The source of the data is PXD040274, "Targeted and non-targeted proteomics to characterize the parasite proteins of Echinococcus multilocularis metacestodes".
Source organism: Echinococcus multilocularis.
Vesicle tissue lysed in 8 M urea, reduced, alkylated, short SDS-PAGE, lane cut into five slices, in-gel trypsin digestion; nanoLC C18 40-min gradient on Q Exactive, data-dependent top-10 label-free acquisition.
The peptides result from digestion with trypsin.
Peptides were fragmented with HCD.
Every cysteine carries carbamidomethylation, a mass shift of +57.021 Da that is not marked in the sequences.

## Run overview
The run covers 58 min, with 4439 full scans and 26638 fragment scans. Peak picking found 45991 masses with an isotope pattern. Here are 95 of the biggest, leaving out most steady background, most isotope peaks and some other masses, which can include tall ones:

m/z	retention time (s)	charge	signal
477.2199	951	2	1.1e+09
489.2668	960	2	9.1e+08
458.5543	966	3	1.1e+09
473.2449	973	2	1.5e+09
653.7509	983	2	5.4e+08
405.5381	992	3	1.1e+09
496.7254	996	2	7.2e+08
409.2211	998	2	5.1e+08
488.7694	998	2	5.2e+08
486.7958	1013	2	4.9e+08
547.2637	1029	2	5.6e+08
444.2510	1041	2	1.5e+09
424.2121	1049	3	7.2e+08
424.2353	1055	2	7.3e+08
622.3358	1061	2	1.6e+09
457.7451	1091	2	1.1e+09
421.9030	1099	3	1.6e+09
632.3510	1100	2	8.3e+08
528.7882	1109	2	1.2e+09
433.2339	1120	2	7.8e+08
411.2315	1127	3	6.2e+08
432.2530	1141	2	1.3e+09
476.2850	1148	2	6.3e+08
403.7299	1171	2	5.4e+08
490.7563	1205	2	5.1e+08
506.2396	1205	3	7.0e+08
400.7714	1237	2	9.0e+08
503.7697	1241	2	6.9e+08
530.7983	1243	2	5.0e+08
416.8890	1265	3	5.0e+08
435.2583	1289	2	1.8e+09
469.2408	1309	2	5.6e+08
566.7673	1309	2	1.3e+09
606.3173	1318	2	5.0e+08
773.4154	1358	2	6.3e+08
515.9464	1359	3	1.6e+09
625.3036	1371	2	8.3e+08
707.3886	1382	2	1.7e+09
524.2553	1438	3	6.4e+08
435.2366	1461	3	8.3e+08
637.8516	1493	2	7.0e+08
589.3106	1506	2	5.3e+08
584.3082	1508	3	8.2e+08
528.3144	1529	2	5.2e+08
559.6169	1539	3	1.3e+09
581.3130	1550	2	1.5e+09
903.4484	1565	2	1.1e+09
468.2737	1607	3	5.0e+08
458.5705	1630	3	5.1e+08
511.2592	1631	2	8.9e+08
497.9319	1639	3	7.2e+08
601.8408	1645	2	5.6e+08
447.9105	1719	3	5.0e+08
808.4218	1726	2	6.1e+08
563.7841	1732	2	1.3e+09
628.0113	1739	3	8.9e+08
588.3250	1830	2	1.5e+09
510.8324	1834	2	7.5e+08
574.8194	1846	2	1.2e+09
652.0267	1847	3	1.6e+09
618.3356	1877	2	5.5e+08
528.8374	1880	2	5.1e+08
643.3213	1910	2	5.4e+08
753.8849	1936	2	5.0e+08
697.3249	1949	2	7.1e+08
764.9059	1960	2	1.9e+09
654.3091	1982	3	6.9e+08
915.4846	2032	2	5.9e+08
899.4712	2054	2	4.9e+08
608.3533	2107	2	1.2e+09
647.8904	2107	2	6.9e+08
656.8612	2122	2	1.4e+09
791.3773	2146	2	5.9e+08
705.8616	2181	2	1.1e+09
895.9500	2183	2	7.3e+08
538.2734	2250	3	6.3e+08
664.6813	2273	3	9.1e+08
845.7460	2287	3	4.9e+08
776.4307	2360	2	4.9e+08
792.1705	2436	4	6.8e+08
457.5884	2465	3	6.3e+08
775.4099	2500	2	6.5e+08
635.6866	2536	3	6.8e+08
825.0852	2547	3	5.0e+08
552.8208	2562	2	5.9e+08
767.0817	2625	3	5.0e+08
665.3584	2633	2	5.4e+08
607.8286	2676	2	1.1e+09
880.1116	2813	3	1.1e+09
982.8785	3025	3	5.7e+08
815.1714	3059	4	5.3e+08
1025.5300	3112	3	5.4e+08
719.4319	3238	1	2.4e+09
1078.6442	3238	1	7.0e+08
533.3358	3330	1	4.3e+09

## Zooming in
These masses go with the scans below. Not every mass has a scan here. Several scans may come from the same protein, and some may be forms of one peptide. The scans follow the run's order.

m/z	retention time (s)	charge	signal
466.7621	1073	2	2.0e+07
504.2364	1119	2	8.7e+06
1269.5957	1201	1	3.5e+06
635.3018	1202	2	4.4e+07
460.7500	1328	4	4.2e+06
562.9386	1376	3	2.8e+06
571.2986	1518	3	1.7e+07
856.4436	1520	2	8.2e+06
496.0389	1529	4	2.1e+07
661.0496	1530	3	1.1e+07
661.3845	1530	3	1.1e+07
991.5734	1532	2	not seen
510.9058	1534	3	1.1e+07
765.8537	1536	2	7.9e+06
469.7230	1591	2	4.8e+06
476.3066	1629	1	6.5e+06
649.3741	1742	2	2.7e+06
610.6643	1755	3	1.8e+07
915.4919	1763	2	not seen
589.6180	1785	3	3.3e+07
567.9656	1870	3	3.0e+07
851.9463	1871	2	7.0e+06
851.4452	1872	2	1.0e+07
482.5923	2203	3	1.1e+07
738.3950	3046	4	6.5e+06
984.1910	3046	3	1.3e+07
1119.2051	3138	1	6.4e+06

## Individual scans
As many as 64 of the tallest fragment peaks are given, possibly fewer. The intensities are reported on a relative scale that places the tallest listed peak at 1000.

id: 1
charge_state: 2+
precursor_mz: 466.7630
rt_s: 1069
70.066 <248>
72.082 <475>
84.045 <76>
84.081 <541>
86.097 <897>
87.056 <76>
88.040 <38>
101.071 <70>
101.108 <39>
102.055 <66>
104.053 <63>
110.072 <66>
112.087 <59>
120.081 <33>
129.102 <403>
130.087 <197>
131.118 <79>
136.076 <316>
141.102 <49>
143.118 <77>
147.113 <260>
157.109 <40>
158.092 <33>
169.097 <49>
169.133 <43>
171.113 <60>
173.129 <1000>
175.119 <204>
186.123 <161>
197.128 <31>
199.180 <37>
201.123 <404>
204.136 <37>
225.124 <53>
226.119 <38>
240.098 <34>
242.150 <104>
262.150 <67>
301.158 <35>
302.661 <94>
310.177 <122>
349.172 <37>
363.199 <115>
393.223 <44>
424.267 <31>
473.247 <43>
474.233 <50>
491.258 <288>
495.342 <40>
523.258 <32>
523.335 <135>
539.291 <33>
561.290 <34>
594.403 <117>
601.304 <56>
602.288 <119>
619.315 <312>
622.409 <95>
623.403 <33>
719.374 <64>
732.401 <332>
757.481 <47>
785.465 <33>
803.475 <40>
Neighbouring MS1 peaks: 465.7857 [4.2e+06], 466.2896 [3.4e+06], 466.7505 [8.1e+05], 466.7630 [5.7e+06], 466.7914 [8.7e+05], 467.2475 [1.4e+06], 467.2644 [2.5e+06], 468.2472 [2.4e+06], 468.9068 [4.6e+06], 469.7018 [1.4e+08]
Fragment matches: [(84.045, "imm Q-NH3"), (86.097, "imm L/I"), (101.071, "imm Q"), (112.087, "imm R-NH3"), (157.109, "y1-H2O+"), (158.092, "y1-NH3+"), (173.129, "a2+"), (175.119, "y1+"), (201.123, "b2+"), (242.150, "internal LQ"), (262.150, "y2+"), (301.158, "y5-H2O++"), (363.199, "y3+"), (473.247, "y4-H2O+"), (474.233, "y4-NH3+"), (491.258, "y4+"), (601.304, "y5-H2O+"), (602.288, "y5-NH3+"), (619.315, "y5+"), (732.401, "y6+")]
Proposed peptides: {"SLLQQTSR": "99%"}
Source protein: Ribosomal protein L3 (EmuJ_000700700, A0A068Y4R5)

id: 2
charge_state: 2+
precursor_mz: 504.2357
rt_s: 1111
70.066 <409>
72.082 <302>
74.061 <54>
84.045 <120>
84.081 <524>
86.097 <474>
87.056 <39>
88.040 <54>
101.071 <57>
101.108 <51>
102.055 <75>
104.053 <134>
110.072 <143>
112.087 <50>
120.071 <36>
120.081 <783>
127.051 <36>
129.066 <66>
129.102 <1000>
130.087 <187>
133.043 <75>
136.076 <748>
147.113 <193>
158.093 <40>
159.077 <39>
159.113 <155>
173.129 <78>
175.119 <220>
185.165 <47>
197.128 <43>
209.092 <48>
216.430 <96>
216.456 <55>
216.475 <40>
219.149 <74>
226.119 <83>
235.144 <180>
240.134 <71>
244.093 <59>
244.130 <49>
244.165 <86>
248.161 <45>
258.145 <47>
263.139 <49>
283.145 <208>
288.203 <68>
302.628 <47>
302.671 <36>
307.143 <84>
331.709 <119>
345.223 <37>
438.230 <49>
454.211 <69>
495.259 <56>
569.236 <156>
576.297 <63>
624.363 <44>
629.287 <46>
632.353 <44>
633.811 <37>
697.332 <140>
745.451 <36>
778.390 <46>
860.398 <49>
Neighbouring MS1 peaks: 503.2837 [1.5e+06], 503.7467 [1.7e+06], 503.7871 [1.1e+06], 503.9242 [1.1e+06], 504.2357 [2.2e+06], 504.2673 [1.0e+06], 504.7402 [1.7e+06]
Fragment matches: [(84.081, "imm K-NH3"), (88.040, "imm D"), (101.108, "imm K"), (120.081, "imm F"), (129.102, "y1-H2O+"), (130.087, "y1-NH3+"), (133.043, "imm C(cam)"), (136.076, "imm Y"), (147.113, "y1+"), (283.145, "a2+"), (307.143, "y2+"), (454.211, "y3+"), (569.236, "y4+"), (697.332, "y5+"), (860.398, "y6+")]
Proposed peptides: {"FYKDFCK": "99%"}
Source protein: Ribosomal protein L3 (EmuJ_000700700, A0A068Y4R5)

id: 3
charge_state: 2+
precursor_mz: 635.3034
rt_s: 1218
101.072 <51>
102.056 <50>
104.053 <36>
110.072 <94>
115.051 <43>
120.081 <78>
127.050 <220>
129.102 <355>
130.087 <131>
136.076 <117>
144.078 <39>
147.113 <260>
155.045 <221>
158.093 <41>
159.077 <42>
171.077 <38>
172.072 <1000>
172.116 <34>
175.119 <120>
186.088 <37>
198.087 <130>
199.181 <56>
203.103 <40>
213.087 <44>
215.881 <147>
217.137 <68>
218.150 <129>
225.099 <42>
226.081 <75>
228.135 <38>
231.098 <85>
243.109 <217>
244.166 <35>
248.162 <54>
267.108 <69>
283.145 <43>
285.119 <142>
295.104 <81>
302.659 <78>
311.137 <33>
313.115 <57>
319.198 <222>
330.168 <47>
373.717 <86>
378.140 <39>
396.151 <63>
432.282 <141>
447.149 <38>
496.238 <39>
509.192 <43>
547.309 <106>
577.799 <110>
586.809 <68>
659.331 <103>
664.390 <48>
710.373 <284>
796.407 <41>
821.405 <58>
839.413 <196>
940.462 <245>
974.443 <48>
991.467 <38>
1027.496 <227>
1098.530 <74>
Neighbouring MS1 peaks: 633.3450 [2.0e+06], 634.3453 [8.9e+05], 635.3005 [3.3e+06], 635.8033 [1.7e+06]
Fragment matches: [(102.056, "imm E"), (129.102, "y1-H2O+"), (130.087, "y1-NH3+"), (136.076, "imm Y"), (144.078, "a2+"), (147.113, "y1+"), (155.045, "b2-NH3+"), (158.093, "internal NA-CO"), (159.077, "internal AS"), (172.072, "b2+"), (186.088, "internal NA"), (203.103, "internal TE-CO"), (213.087, "internal TE-H2O"), (218.150, "y2+"), (225.099, "b3-H2O+"), (226.081, "b3-NH3+"), (231.098, "internal TE"), (243.109, "b3+"), (313.115, "b4-NH3+"), (319.198, "y3+"), (330.168, "internal DLT"), (432.282, "y4+"), (509.192, "internal TEYD"), (547.309, "y5+"), (710.373, "y6+"), (821.405, "y7-H2O+"), (839.413, "y7+"), (940.462, "y8+"), (1027.496, "y9+"), (1098.530, "y10+")]
Proposed peptides: {"GNASTEYDLTAK": "99%"}
Source protein: Ribosomal protein L3 (EmuJ_000700700, A0A068Y4R5)

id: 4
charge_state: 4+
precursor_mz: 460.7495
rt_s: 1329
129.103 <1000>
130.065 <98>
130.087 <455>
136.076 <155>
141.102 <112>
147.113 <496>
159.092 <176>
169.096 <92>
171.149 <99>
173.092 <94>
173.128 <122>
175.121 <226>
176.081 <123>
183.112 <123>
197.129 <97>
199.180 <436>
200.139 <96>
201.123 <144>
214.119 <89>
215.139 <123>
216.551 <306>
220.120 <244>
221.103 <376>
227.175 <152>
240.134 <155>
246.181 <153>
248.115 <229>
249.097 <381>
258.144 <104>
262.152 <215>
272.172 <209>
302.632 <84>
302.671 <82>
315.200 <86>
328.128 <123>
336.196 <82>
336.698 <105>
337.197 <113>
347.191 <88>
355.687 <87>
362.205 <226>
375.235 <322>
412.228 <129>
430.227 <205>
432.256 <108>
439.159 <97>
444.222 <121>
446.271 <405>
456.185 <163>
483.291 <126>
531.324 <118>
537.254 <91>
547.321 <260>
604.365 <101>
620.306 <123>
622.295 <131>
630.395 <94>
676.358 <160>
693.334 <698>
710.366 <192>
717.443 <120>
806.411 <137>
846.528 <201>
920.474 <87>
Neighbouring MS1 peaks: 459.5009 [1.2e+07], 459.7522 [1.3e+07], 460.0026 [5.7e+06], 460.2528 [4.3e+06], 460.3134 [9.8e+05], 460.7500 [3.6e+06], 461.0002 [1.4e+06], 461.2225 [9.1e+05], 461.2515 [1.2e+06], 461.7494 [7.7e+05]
Fragment matches: [(129.103, "y1-H2O+"), (130.087, "y1-NH3+"), (147.113, "y1+"), (173.092, "y3-NH3++"), (183.112, "b2-NH3+"), (200.139, "b2+"), (258.144, "y2-NH3+"), (337.197, "b3+"), (355.687, "b6++"), (362.205, "y3+"), (412.228, "b7++"), (676.358, "y7+"), (693.334, "b6-NH3+"), (710.366, "b6+")]
Proposed peptides: {"KAHIMEIQVNGGTVSQK": "90%"}
Source protein: Ribosomal protein L3 (EmuJ_000700700, A0A068Y4R5)

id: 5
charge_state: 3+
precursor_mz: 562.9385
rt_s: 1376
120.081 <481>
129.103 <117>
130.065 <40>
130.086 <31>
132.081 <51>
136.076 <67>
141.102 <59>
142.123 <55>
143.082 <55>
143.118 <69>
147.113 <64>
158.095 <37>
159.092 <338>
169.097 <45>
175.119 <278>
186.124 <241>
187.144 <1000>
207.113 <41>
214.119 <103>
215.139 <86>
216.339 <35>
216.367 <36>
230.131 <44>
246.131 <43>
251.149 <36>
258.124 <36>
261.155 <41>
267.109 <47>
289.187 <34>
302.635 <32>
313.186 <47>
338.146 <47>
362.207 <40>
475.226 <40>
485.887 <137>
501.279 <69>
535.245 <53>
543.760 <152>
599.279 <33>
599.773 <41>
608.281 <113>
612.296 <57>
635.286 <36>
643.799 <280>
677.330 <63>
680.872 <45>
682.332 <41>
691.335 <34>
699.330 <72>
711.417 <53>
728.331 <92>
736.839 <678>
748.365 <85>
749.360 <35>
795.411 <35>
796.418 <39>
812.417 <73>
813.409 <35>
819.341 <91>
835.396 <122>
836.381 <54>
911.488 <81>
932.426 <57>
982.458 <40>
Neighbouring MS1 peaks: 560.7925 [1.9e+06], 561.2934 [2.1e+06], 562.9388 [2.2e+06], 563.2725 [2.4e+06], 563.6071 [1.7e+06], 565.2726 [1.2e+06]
Fragment matches: [(158.095, "y1-NH3+"), (159.092, "imm W"), (175.119, "y1+"), (187.144, "a2+"), (215.139, "b2+"), (230.131, "internal WA-CO"), (246.131, "y3++"), (251.149, "internal HL"), (258.124, "internal WA"), (267.109, "internal EH"), (338.146, "internal AEH"), (475.226, "y7++"), (535.245, "y8-NH3++"), (543.760, "y8++"), (599.279, "y9-H2O++"), (599.773, "y9-NH3++"), (608.281, "y9++"), (635.286, "y10-NH3++"), (643.799, "y10++"), (728.331, "y11-NH3++"), (736.839, "y11++"), (819.341, "y6-NH3+"), (932.426, "y7-NH3+")]
Proposed peptides: {"TIWAEHLSEECRR": "99%"}
Source protein: Ribosomal protein L3 (EmuJ_000700700, A0A068Y4R5)

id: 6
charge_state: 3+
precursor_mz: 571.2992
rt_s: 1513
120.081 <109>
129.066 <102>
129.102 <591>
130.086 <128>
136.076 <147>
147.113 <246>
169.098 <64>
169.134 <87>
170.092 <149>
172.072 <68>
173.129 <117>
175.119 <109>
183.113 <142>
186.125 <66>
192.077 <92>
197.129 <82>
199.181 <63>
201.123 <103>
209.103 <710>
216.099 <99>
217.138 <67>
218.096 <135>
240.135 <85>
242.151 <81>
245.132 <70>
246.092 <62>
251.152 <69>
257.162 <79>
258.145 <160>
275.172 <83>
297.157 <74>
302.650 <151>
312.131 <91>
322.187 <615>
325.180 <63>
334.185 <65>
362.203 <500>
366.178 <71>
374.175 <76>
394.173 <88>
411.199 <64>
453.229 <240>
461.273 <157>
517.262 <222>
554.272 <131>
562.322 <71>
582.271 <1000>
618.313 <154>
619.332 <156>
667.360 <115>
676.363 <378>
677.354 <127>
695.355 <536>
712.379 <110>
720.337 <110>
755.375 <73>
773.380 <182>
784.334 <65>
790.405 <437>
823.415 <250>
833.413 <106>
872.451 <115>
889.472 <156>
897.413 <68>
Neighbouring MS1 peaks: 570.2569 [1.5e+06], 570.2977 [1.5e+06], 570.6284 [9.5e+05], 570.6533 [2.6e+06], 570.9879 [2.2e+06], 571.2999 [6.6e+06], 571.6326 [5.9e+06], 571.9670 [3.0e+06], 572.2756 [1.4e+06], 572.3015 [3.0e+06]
Against scan 4, this peptide measures about 128.09 Da lighter. Shared peaks include scan 4's y1+, y3+ and y7+. Shifted by that mass: that scan's b3+ to 209.103 (b2+ here), b6+ to 582.271 (b5+ here).
Fragment matches: [(129.102, "y1-H2O+"), (130.086, "y1-NH3+"), (147.113, "y1+"), (172.072, "internal NG"), (173.129, "internal TV-CO"), (183.113, "internal TV-H2O"), (201.123, "internal TV"), (209.103, "b2+"), (216.099, "internal SQ"), (217.138, "internal IM-CO"), (242.151, "internal IQ"), (245.132, "internal IM"), (251.152, "internal HI"), (257.162, "y2-H2O+"), (258.145, "y2-NH3+"), (275.172, "y2+"), (322.187, "b3+"), (362.203, "y3+"), (374.175, "internal IME"), (453.229, "b4+"), (461.273, "y4+"), (554.272, "a5+"), (562.322, "y5+"), (582.271, "b5+"), (667.360, "a6+"), (676.363, "y7+"), (695.355, "b6+"), (773.380, "y8-NH3+"), (790.405, "y8+"), (823.415, "b7+"), (872.451, "y9-NH3+"), (889.472, "y9+")]
Proposed peptides: {"AHIMEIQVNGGTVSQK": "99%"}
Source protein: Ribosomal protein L3 (EmuJ_000700700, A0A068Y4R5)

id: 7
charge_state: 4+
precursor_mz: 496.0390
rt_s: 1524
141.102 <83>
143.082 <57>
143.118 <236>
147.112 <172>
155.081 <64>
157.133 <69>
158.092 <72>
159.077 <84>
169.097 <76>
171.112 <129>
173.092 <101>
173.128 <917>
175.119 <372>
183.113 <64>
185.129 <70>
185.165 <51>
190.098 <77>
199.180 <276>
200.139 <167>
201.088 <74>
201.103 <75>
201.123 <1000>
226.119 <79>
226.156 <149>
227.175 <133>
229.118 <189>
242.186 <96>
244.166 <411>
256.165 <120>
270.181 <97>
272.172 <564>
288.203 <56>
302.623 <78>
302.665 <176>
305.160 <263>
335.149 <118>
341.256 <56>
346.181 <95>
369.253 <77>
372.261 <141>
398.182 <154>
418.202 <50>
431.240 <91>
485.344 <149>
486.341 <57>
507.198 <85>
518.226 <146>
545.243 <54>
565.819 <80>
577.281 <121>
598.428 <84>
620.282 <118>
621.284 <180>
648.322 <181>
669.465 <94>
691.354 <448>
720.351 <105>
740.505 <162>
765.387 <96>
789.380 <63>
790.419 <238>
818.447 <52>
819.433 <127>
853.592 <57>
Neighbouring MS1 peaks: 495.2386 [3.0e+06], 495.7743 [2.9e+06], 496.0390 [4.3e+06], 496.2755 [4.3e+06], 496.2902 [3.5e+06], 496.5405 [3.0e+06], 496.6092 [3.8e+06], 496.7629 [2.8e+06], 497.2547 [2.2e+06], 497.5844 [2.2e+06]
Fragment matches: [(147.112, "y1+"), (201.123, "a2+"), (226.156, "y2-H2O+"), (229.118, "b2+"), (244.166, "y2+"), (256.165, "internal LAA"), (369.253, "internal LAAL"), (372.261, "y3+"), (485.344, "y4+"), (598.428, "y5+"), (648.322, "b12-NH3++"), (669.465, "y6+"), (740.505, "y7+"), (853.592, "y8+")]
Proposed peptides: {"VEAAKEENKELAALIKPK": "99%"}
Source protein: Ribosomal protein L3 (EmuJ_000700700, A0A068Y4R5)

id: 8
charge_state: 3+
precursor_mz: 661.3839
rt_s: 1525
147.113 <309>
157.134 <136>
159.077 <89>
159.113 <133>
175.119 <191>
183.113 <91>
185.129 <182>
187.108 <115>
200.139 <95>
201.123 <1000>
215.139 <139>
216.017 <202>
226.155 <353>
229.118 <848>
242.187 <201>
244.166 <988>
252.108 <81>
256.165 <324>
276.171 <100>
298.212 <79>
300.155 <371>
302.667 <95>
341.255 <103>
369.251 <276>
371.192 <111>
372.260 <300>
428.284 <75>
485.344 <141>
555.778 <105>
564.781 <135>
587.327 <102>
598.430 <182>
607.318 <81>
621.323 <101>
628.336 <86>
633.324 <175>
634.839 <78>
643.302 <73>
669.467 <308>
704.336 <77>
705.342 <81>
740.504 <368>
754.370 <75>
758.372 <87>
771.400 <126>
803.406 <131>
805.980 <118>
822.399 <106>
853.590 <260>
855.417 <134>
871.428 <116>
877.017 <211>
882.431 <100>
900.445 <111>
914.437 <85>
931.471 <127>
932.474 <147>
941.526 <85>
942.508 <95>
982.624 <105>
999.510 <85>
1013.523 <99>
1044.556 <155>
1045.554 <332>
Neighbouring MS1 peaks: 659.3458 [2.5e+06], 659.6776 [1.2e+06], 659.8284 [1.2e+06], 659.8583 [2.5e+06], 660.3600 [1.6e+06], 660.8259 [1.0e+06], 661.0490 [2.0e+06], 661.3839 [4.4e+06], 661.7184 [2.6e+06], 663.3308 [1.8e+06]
Fragment matches: [(147.113, "y1+"), (157.134, "internal LA-CO"), (185.129, "internal LA"), (200.139, "internal AK"), (201.123, "a2+"), (226.155, "y2-H2O+"), (229.118, "b2+"), (242.187, "internal IK"), (244.166, "y2+"), (256.165, "internal LAA"), (298.212, "internal ALI"), (300.155, "b3+"), (369.251, "internal LAAL"), (371.192, "b4+"), (372.260, "y3+"), (485.344, "y4+"), (555.778, "b10-H2O++"), (564.781, "b10++"), (598.430, "y5+"), (621.323, "b11++"), (628.336, "b6+"), (669.467, "y6+"), (740.504, "y7+"), (805.980, "y14++"), (853.590, "y8+"), (877.017, "y16++"), (982.624, "y9+"), (999.510, "b9+")]
Proposed peptides: {"VEAAKEENKELAALIKPK as its M+1 isotope": "99%"}
Source protein: Ribosomal protein L3 (EmuJ_000700700, A0A068Y4R5)

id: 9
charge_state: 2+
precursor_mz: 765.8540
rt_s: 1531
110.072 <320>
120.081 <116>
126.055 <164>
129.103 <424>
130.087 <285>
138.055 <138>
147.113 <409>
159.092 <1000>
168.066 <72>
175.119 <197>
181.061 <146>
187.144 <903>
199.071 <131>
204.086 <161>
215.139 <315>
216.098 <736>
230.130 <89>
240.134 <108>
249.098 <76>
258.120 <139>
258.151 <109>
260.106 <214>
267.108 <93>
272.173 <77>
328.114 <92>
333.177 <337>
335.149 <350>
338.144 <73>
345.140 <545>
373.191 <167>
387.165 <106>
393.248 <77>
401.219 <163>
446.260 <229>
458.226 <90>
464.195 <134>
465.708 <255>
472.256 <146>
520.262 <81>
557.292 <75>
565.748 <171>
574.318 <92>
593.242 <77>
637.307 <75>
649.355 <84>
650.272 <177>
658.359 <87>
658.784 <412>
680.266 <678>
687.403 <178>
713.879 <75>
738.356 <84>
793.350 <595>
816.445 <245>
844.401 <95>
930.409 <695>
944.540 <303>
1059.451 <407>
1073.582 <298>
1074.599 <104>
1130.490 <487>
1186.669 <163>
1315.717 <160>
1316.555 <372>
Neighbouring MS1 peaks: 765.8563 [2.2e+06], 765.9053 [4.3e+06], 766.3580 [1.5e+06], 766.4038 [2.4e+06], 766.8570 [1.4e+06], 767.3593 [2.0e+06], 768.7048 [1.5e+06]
Against scan 5, the neutral mass is about 156.10 Da lighter. The peaks in common include that scan's b2+ and y1+. Shifted by that mass, divided by the ion's charge: scan 5's y8++ to 465.708 (y7++ here), y10++ to 565.748 (y9++ here), y11++ to 658.784 (y10++ here).
Fragment matches: [(110.072, "imm H"), (159.092, "imm W"), (175.119, "y1+"), (187.144, "a2+"), (215.139, "b2+"), (249.098, "internal EH-H2O"), (267.108, "internal EH"), (335.149, "y2+"), (338.144, "internal AEH"), (387.165, "internal WAE"), (401.219, "b3+"), (464.195, "y3+"), (465.708, "y7++"), (472.256, "b4+"), (565.748, "y9++"), (650.272, "y10-NH3++"), (658.784, "y10++"), (680.266, "y5+"), (738.356, "b6+"), (793.350, "y6+"), (930.409, "y7+"), (1059.451, "y8+"), (1130.490, "y9+")]
Proposed peptides: {"TIWAEHLSEECR": "99%"}
Source protein: Ribosomal protein L3 (EmuJ_000700700, A0A068Y4R5)
Looks chimeric with: SQELEKELQLGEK, 2+, precursor 765.90. Ions: y1+ 147.113, b2+ 216.098, y3+ 333.177, b3+ 345.140, y4+ 446.260, b4+ 458.226, y5+ 574.318, y6+ 687.403, y7+ 816.445, b7+ 844.401, y8+ 944.540, y9+ 1073.582, y10+ 1186.669, y11+ 1315.717

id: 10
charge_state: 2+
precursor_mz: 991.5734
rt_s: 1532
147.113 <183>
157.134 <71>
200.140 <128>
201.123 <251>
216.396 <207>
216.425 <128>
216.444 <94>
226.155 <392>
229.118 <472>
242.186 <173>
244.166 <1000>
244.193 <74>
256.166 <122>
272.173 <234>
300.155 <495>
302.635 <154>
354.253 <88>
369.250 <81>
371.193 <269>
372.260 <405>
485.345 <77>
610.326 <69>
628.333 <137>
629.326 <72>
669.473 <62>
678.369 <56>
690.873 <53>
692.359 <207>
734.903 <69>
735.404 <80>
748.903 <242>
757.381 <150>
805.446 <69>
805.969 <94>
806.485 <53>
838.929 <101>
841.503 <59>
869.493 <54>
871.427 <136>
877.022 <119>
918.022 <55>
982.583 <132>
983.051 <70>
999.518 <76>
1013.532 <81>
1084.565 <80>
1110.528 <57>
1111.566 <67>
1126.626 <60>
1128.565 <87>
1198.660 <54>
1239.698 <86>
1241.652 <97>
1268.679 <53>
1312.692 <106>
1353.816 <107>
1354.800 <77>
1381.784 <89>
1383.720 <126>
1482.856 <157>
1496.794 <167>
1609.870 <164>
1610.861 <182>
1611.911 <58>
Fragment matches: [(147.113, "y1+"), (200.140, "internal AK"), (201.123, "a2+"), (226.155, "y2-H2O+"), (229.118, "b2+"), (242.186, "internal IK"), (244.166, "y2+"), (256.166, "internal LAA"), (300.155, "b3+"), (354.253, "y3-H2O+"), (369.250, "internal LAAL"), (371.193, "b4+"), (372.260, "y3+"), (485.345, "y4+"), (610.326, "b6-H2O+"), (628.333, "b6+"), (669.473, "y6+"), (692.359, "b13++"), (748.903, "b14++"), (757.381, "b7+"), (805.446, "b15++"), (805.969, "y14++"), (841.503, "y15++"), (869.493, "b16++"), (871.427, "b8+"), (877.022, "y16++"), (918.022, "b17++"), (999.518, "b9+"), (1110.528, "b10-H2O+"), (1128.565, "b10+"), (1241.652, "b11+"), (1312.692, "b12+"), (1353.816, "y12+"), (1383.720, "b13+"), (1482.856, "y13+"), (1496.794, "b14+"), (1609.870, "b15+"), (1610.861, "b15+ isotope")]
Proposed peptides: {"VEAAKEENKELAALIKPK as its M+1 isotope": "99%"}
Source protein: Ribosomal protein L3 (EmuJ_000700700, A0A068Y4R5)

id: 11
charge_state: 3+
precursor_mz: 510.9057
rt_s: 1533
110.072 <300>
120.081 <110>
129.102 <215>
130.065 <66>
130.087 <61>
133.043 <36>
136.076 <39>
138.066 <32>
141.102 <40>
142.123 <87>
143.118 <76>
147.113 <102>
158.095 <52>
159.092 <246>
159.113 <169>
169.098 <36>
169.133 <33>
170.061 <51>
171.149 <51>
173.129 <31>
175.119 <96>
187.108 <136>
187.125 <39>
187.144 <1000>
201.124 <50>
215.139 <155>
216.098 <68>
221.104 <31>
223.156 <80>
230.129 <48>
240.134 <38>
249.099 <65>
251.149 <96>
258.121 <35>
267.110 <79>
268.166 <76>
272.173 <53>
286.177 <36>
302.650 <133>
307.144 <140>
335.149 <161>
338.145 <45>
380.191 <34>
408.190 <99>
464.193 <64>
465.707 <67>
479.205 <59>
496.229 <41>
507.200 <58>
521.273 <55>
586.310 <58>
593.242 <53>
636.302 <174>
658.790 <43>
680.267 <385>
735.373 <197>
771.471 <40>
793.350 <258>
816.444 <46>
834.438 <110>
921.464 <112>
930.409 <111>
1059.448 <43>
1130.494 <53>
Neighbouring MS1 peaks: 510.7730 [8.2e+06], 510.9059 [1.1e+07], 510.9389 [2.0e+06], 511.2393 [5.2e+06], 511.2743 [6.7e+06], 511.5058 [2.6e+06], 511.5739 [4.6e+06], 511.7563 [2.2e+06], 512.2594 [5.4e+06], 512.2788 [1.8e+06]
Same neutral mass as scan 9, at another charge and at about the same time. The peaks in common include that scan's y3+, y5+, y6+, y7+, y7++, y8+, y9+ and y10++.
Fragment matches: [(110.072, "imm H"), (133.043, "imm C(cam)"), (158.095, "y1-NH3+"), (159.092, "imm W"), (173.129, "internal LS-CO"), (175.119, "y1+"), (187.144, "a2+"), (201.124, "internal LS"), (215.139, "b2+"), (223.156, "internal HL-CO"), (249.099, "internal EH-H2O"), (251.149, "internal HL"), (267.110, "internal EH"), (335.149, "y2+"), (338.145, "internal AEH"), (380.191, "internal EHL"), (464.193, "y3+"), (465.707, "y7++"), (593.242, "y4+"), (658.790, "y10++"), (680.267, "y5+"), (793.350, "y6+"), (930.409, "y7+"), (1059.448, "y8+"), (1130.494, "y9+")]
Proposed peptides: {"TIWAEHLSEECR": "99%"}
Source protein: Ribosomal protein L3 (EmuJ_000700700, A0A068Y4R5)

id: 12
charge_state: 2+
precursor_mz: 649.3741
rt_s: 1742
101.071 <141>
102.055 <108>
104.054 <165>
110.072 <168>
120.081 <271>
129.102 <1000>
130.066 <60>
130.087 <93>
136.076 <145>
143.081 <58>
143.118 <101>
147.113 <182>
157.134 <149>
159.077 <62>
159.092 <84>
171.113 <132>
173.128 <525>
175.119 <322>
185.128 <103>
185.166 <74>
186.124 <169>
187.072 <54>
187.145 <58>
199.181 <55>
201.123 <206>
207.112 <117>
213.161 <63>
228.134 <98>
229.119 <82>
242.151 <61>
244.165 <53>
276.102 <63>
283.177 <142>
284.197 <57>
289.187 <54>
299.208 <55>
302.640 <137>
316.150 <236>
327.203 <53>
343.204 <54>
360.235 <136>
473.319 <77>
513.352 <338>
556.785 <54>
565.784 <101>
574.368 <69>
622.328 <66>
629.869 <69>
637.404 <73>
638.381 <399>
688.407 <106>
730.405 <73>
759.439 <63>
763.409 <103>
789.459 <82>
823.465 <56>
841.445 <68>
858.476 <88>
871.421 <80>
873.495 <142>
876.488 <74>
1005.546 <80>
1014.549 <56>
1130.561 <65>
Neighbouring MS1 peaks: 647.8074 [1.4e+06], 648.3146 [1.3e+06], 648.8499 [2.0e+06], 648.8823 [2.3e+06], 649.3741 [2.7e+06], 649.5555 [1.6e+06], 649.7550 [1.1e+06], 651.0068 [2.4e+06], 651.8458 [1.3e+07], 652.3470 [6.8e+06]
Fragment matches: [(101.071, "imm Q"), (102.055, "imm E"), (129.102, "y1-H2O+"), (130.087, "y1-NH3+"), (143.118, "a2+"), (147.113, "y1+"), (171.113, "b2+"), (201.123, "y2-NH3+"), (284.197, "b3+"), (289.187, "y3+"), (730.405, "y7+"), (841.445, "y8-NH3+"), (858.476, "y8+"), (1014.549, "y10+")]
Proposed peptides: {"IGLGVQAQIEAAK": "90%"}
Source protein: Ribosomal protein L3 (EmuJ_000700700, A0A068Y4R5)

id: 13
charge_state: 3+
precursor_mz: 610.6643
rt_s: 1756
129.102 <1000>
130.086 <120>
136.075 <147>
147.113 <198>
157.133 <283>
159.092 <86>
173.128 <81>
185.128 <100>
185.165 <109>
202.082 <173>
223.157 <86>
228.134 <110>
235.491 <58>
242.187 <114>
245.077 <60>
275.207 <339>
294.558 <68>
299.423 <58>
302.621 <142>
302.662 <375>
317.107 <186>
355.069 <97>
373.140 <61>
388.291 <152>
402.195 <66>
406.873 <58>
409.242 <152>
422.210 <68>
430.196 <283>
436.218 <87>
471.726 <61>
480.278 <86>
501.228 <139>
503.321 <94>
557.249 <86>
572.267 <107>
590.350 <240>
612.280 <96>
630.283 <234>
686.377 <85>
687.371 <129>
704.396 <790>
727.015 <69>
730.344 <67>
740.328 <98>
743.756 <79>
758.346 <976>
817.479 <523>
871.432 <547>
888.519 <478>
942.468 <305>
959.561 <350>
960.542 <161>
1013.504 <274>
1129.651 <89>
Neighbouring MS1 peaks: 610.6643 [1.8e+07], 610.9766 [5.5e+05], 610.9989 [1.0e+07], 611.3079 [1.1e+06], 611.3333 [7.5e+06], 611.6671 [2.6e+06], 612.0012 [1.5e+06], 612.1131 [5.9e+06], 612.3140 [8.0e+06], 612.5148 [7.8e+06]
Fragment matches: [(129.102, "y1-H2O+"), (130.086, "y1-NH3+"), (147.113, "y1+"), (157.133, "internal LA-CO"), (159.092, "imm W"), (185.128, "internal LA"), (202.082, "internal NS"), (228.134, "internal IN"), (242.187, "internal IK"), (245.077, "internal DE"), (275.207, "y2+"), (317.107, "internal NSD"), (388.291, "y3+"), (409.242, "y7++"), (430.196, "internal INSD"), (436.218, "b8++"), (480.278, "y9++"), (503.321, "y4+"), (590.350, "y5+"), (612.280, "b5-H2O+"), (630.283, "b5+"), (686.377, "y6-H2O+"), (687.371, "y6-NH3+"), (704.396, "y6+"), (740.328, "b7-H2O+"), (758.346, "b7+"), (817.479, "y7+"), (871.432, "b8+"), (888.519, "y8+"), (942.468, "b9+"), (959.561, "y9+"), (1013.504, "b10+"), (1129.651, "y11+")]
Proposed peptides: {"KWADEAGLAAINSDIKK": "99%"}
Source protein: Ribosomal protein L3 (EmuJ_000700700, A0A068Y4R5)

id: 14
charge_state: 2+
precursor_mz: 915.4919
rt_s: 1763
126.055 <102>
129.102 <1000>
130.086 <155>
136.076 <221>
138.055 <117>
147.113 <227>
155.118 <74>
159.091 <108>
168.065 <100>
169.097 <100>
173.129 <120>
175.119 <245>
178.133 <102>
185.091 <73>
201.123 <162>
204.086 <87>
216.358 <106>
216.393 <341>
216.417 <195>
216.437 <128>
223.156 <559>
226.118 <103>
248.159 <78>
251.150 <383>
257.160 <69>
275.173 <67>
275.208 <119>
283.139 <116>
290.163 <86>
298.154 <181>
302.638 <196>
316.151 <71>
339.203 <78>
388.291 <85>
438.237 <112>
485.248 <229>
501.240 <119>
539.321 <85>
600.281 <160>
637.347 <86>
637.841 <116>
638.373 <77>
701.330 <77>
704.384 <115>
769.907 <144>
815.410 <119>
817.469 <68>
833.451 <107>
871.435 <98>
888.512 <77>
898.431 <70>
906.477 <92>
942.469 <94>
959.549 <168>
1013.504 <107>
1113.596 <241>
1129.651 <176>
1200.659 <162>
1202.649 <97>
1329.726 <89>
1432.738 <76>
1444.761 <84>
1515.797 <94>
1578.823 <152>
Same neutral mass as scan 13, at another charge and at about the same time. Recurring here: scan 13's y1+, y2+, y3+, y6+, y7+, y8+, y9+ and y11+.
Fragment matches: [(129.102, "y1-H2O+"), (130.086, "y1-NH3+"), (147.113, "y1+"), (159.091, "imm W"), (275.208, "y2+"), (298.154, "b2-NH3+"), (316.151, "internal SDI"), (388.291, "y3+"), (501.240, "b4+"), (701.330, "b6+"), (704.384, "y6+"), (817.469, "y7+"), (871.435, "b8+"), (888.512, "y8+"), (906.477, "p-H2O++"), (942.469, "b9+"), (959.549, "y9+"), (1013.504, "b10+"), (1129.651, "y11+"), (1329.726, "y13+"), (1444.761, "y14+"), (1515.797, "y15+")]
Proposed peptides: {"KWADEAGLAAINSDIKK": "99%"}
Source protein: Ribosomal protein L3 (EmuJ_000700700, A0A068Y4R5)

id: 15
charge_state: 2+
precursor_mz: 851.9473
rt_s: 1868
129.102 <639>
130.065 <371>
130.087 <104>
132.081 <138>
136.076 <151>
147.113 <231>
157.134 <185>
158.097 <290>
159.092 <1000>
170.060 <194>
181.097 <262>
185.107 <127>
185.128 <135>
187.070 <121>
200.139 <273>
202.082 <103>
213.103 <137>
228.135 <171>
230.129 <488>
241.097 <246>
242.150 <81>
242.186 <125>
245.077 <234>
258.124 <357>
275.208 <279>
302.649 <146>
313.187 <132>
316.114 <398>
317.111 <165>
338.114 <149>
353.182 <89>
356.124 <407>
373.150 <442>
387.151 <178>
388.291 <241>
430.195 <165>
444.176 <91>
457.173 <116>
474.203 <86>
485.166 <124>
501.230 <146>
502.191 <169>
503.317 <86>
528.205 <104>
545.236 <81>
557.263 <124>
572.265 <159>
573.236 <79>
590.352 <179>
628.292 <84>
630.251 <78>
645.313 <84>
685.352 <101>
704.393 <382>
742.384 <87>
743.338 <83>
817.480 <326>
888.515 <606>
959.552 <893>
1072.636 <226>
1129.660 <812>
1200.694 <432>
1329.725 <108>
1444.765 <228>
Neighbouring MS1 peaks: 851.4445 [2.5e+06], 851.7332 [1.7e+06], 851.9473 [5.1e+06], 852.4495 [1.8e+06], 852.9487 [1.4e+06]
Fragment matches: [(129.102, "y1-H2O+"), (130.087, "y1-NH3+"), (147.113, "y1+"), (157.134, "internal LA-CO"), (159.092, "imm W"), (185.128, "internal LA"), (187.070, "internal AD"), (200.139, "internal IN-CO"), (202.082, "internal NS"), (228.135, "internal IN"), (230.129, "a2+"), (242.150, "internal AGL"), (242.186, "internal IK"), (245.077, "internal DE"), (258.124, "b2+"), (275.208, "y2+"), (313.187, "internal AGLA"), (316.114, "internal ADE"), (317.111, "internal NSD"), (373.150, "b3+"), (387.151, "internal ADEA"), (388.291, "y3+"), (430.195, "internal INSD"), (502.191, "b4+"), (503.317, "y4+"), (545.236, "a5+"), (573.236, "b5+"), (590.352, "y5+"), (630.251, "b6+"), (704.393, "y6+"), (743.338, "b7+"), (817.480, "y7+"), (888.515, "y8+"), (959.552, "y9+"), (1072.636, "y10+"), (1129.660, "y11+"), (1200.694, "y12+"), (1329.725, "y13+"), (1444.765, "y14+")]
Proposed peptides: {"WADEAGLAAINSDIKK as its M+1 isotope": "99%"}
Source protein: Ribosomal protein L3 (EmuJ_000700700, A0A068Y4R5)

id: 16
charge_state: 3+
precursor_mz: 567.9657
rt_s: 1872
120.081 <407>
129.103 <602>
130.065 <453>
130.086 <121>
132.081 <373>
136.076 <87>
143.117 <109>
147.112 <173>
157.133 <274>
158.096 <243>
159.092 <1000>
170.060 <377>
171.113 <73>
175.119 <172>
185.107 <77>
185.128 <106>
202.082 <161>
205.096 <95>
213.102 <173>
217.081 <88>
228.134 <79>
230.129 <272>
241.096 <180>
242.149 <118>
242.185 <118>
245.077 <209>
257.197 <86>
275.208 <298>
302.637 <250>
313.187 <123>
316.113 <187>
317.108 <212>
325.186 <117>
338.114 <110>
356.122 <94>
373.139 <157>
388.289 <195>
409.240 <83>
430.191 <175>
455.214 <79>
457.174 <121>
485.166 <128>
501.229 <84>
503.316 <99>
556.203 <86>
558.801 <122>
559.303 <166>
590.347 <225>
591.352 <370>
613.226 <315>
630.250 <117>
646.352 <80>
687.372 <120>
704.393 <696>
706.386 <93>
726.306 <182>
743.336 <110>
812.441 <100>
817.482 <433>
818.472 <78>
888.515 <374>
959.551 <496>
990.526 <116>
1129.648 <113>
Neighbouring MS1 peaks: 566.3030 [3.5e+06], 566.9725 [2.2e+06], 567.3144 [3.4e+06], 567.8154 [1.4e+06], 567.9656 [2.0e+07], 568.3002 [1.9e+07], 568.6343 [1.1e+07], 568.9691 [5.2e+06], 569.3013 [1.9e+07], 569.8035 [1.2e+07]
Against scan 14, this peptide measures about 128.09 Da lighter. Recurring here: that scan's y1+, y2+, y3+, y6+, y7+, y8+, y9+ and y11+. Shifted by that mass: that scan's b8+ to 743.336 (b7+ here).
Fragment matches: [(129.103, "y1-H2O+"), (130.086, "y1-NH3+"), (147.112, "y1+"), (159.092, "imm W"), (230.129, "a2+"), (242.149, "internal AGL"), (257.197, "y2-H2O+"), (275.208, "y2+"), (313.187, "internal AGLA"), (316.113, "internal ADE"), (317.108, "internal NSD"), (388.289, "y3+"), (409.240, "y7++"), (430.191, "internal INSD"), (503.316, "y4+"), (590.347, "y5+"), (630.250, "b6+"), (687.372, "y6-NH3+"), (704.393, "y6+"), (743.336, "b7+"), (817.482, "y7+"), (888.515, "y8+"), (959.551, "y9+"), (1129.648, "y11+")]
Proposed peptides: {"WADEAGLAAINSDIKK": "99%"}
Source protein: Ribosomal protein L3 (EmuJ_000700700, A0A068Y4R5)

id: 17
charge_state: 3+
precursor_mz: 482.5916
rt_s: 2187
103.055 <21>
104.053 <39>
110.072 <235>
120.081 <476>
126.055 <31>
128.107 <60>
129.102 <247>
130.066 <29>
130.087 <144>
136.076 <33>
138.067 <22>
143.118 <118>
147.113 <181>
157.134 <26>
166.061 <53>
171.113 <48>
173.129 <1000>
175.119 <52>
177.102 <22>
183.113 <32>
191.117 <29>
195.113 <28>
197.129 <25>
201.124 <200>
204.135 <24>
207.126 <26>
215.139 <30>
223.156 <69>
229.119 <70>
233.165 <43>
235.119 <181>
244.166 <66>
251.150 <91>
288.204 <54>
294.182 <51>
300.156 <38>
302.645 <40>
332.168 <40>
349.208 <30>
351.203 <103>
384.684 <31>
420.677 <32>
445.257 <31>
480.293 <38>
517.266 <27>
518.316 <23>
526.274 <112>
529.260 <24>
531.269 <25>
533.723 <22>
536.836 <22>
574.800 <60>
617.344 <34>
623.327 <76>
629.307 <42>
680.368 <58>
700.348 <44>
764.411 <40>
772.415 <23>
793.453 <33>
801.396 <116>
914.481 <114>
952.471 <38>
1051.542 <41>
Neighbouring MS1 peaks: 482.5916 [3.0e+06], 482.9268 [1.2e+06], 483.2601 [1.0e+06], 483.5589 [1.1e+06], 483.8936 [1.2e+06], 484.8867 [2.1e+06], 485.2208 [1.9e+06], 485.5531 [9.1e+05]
Fragment matches: [(104.053, "imm M"), (110.072, "imm H"), (120.081, "imm F"), (129.102, "y1-H2O+"), (130.087, "y1-NH3+"), (147.113, "y1+"), (173.129, "a2+"), (183.113, "b2-H2O+"), (195.113, "internal PP"), (197.129, "internal LT-H2O"), (201.124, "b2+"), (207.126, "internal PH-CO"), (215.139, "internal LT"), (223.156, "internal HL-CO"), (235.119, "internal PH"), (251.150, "internal HL"), (294.182, "y2+"), (351.203, "y3+"), (445.257, "internal LPPH"), (517.266, "y9-H2O++"), (526.274, "y9++"), (574.800, "y10++"), (617.344, "internal PPHLTA"), (623.327, "y11++"), (629.307, "y5+"), (700.348, "y6+"), (801.396, "y7+"), (914.481, "y8+"), (1051.542, "y9+")]
Proposed peptides: {"SLPPHLTAFMGFK": "99%"}
Source protein: Ribosomal protein L3 (EmuJ_000700700, A0A068Y4R5)

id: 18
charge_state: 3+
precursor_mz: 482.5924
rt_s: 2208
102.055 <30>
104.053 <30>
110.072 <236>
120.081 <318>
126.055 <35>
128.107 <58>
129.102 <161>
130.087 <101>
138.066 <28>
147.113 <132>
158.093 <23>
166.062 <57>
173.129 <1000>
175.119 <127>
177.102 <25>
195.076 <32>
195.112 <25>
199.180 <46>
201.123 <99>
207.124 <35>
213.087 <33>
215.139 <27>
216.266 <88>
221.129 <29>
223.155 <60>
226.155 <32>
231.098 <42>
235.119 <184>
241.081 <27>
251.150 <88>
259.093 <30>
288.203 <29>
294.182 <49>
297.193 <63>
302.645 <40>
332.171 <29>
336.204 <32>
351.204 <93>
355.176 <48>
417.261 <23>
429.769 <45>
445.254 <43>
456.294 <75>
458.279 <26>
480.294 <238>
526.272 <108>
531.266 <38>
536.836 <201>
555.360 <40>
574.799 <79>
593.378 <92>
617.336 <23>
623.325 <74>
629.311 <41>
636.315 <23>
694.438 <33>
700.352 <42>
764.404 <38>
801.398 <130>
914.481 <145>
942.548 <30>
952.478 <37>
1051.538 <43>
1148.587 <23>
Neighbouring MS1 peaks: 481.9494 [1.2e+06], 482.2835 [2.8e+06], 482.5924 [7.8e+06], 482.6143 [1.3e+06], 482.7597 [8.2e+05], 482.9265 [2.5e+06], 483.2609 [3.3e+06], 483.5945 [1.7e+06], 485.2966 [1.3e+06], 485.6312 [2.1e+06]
The same precursor as scan 17 and at about the same time. Shared peaks include that scan's y5+, y6+, y7+, y8+, y9+, y9++, y10++ and y11++.
Fragment matches: [(104.053, "imm M"), (110.072, "imm H"), (120.081, "imm F"), (129.102, "y1-H2O+"), (130.087, "y1-NH3+"), (147.113, "y1+"), (173.129, "a2+"), (195.112, "internal PP"), (201.123, "b2+"), (207.124, "internal PH-CO"), (215.139, "internal LT"), (223.155, "internal HL-CO"), (235.119, "internal PH"), (251.150, "internal HL"), (294.182, "y2+"), (332.171, "internal PPH"), (351.204, "y3+"), (445.254, "internal LPPH"), (526.272, "y9++"), (574.799, "y10++"), (623.325, "y11++"), (629.311, "y5+"), (700.352, "y6+"), (801.398, "y7+"), (914.481, "y8+"), (1051.538, "y9+"), (1148.587, "y10+")]
Proposed peptides: {"SLPPHLTAFMGFK": "99%"}
Source protein: Ribosomal protein L3 (EmuJ_000700700, A0A068Y4R5)

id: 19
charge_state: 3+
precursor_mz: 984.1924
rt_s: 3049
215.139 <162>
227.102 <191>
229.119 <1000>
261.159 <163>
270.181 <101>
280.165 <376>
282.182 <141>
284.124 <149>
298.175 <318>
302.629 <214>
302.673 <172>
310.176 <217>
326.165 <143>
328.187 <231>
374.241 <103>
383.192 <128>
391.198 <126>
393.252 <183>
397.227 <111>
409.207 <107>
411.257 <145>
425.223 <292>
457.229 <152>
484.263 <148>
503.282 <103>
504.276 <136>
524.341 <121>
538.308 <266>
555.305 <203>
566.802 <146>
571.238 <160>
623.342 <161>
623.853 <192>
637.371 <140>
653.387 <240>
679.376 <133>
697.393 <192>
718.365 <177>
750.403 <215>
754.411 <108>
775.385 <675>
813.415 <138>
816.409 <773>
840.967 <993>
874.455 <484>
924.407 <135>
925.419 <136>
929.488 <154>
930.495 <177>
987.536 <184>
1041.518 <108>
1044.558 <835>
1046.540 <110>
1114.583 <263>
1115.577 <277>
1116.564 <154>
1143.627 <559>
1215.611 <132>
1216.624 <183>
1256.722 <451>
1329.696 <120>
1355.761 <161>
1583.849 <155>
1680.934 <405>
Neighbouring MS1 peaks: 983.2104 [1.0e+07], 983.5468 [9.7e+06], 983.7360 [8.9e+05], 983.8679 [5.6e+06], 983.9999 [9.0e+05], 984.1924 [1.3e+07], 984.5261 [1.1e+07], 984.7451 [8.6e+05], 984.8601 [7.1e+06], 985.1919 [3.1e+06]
Fragment matches: [(215.139, "internal TI"), (227.102, "internal EP"), (229.119, "b2+"), (270.181, "internal IVG"), (280.165, "internal PVT-H2O"), (298.175, "internal PVT"), (310.176, "b3-H2O+"), (328.187, "b3+"), (391.198, "internal VGYA"), (411.257, "internal PVTI"), (425.223, "internal PPMV"), (457.229, "b4+"), (484.263, "y4+"), (538.308, "internal PPMVI"), (555.305, "y5+"), (637.371, "internal PPMVIV"), (653.387, "internal PVTILE"), (718.365, "y6+"), (775.385, "y7+"), (840.967, "y16++"), (874.455, "y8+"), (987.536, "y9+"), (1044.558, "y10+"), (1143.627, "y11+"), (1256.722, "y12+"), (1680.934, "y16+")]
Proposed peptides: {"EVVEPVTILECPPMVIVGIVGYAHTAR as its M+1 isotope": "99%"}
Source protein: Ribosomal protein L3 (EmuJ_000700700, A0A068Y4R5)

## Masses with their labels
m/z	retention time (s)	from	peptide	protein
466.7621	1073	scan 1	SLLQQTSR	Ribosomal protein L3 (A0A068Y4R5)
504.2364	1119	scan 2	FYKDFCK	Ribosomal protein L3 (A0A068Y4R5)
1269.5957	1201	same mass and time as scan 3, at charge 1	GNASTEYDLTAK	Ribosomal protein L3 (A0A068Y4R5)
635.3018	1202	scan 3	GNASTEYDLTAK	Ribosomal protein L3 (A0A068Y4R5)
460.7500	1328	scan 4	KAHIMEIQVNGGTVSQK	Ribosomal protein L3 (A0A068Y4R5)
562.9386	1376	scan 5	TIWAEHLSEECRR	Ribosomal protein L3 (A0A068Y4R5)
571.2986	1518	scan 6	AHIMEIQVNGGTVSQK	Ribosomal protein L3 (A0A068Y4R5)
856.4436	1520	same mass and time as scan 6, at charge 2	AHIMEIQVNGGTVSQK	Ribosomal protein L3 (A0A068Y4R5)
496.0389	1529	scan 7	VEAAKEENKELAALIKPK	Ribosomal protein L3 (A0A068Y4R5)
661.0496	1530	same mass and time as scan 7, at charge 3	VEAAKEENKELAALIKPK	Ribosomal protein L3 (A0A068Y4R5)
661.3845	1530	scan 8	VEAAKEENKELAALIKPK as its M+1 isotope	Ribosomal protein L3 (A0A068Y4R5)
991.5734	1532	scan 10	VEAAKEENKELAALIKPK as its M+1 isotope	Ribosomal protein L3 (A0A068Y4R5)
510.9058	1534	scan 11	TIWAEHLSEECR	Ribosomal protein L3 (A0A068Y4R5)
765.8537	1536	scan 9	TIWAEHLSEECR	Ribosomal protein L3 (A0A068Y4R5)
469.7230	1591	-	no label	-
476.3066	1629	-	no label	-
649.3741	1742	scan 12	IGLGVQAQIEAAK	Ribosomal protein L3 (A0A068Y4R5)
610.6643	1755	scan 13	KWADEAGLAAINSDIKK	Ribosomal protein L3 (A0A068Y4R5)
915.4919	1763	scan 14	KWADEAGLAAINSDIKK	Ribosomal protein L3 (A0A068Y4R5)
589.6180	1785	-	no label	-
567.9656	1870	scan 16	WADEAGLAAINSDIKK	Ribosomal protein L3 (A0A068Y4R5)
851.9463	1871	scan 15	WADEAGLAAINSDIKK as its M+1 isotope	Ribosomal protein L3 (A0A068Y4R5)
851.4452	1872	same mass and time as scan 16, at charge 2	WADEAGLAAINSDIKK	Ribosomal protein L3 (A0A068Y4R5)
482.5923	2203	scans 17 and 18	SLPPHLTAFMGFK	Ribosomal protein L3 (A0A068Y4R5)
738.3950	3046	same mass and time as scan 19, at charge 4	EVVEPVTILECPPMVIVGIVGYAHTAR as its M+1 isotope	Ribosomal protein L3 (A0A068Y4R5)
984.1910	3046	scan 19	EVVEPVTILECPPMVIVGIVGYAHTAR as its M+1 isotope	Ribosomal protein L3 (A0A068Y4R5)
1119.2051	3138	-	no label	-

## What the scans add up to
- Scans 1, 2, 3, 4, 5, 6, 7, 8, 9, 10, 11, 12, 13, 14, 15, 16, 17, 18 and 19: 13 peptides of Ribosomal protein L3 (EmuJ_000700700, A0A068Y4R5). These scans cover residues 38-50, 71-97, 104-116, 118-124, 136-152, 177-193, 287-329 and 367-374 of its 420 residues.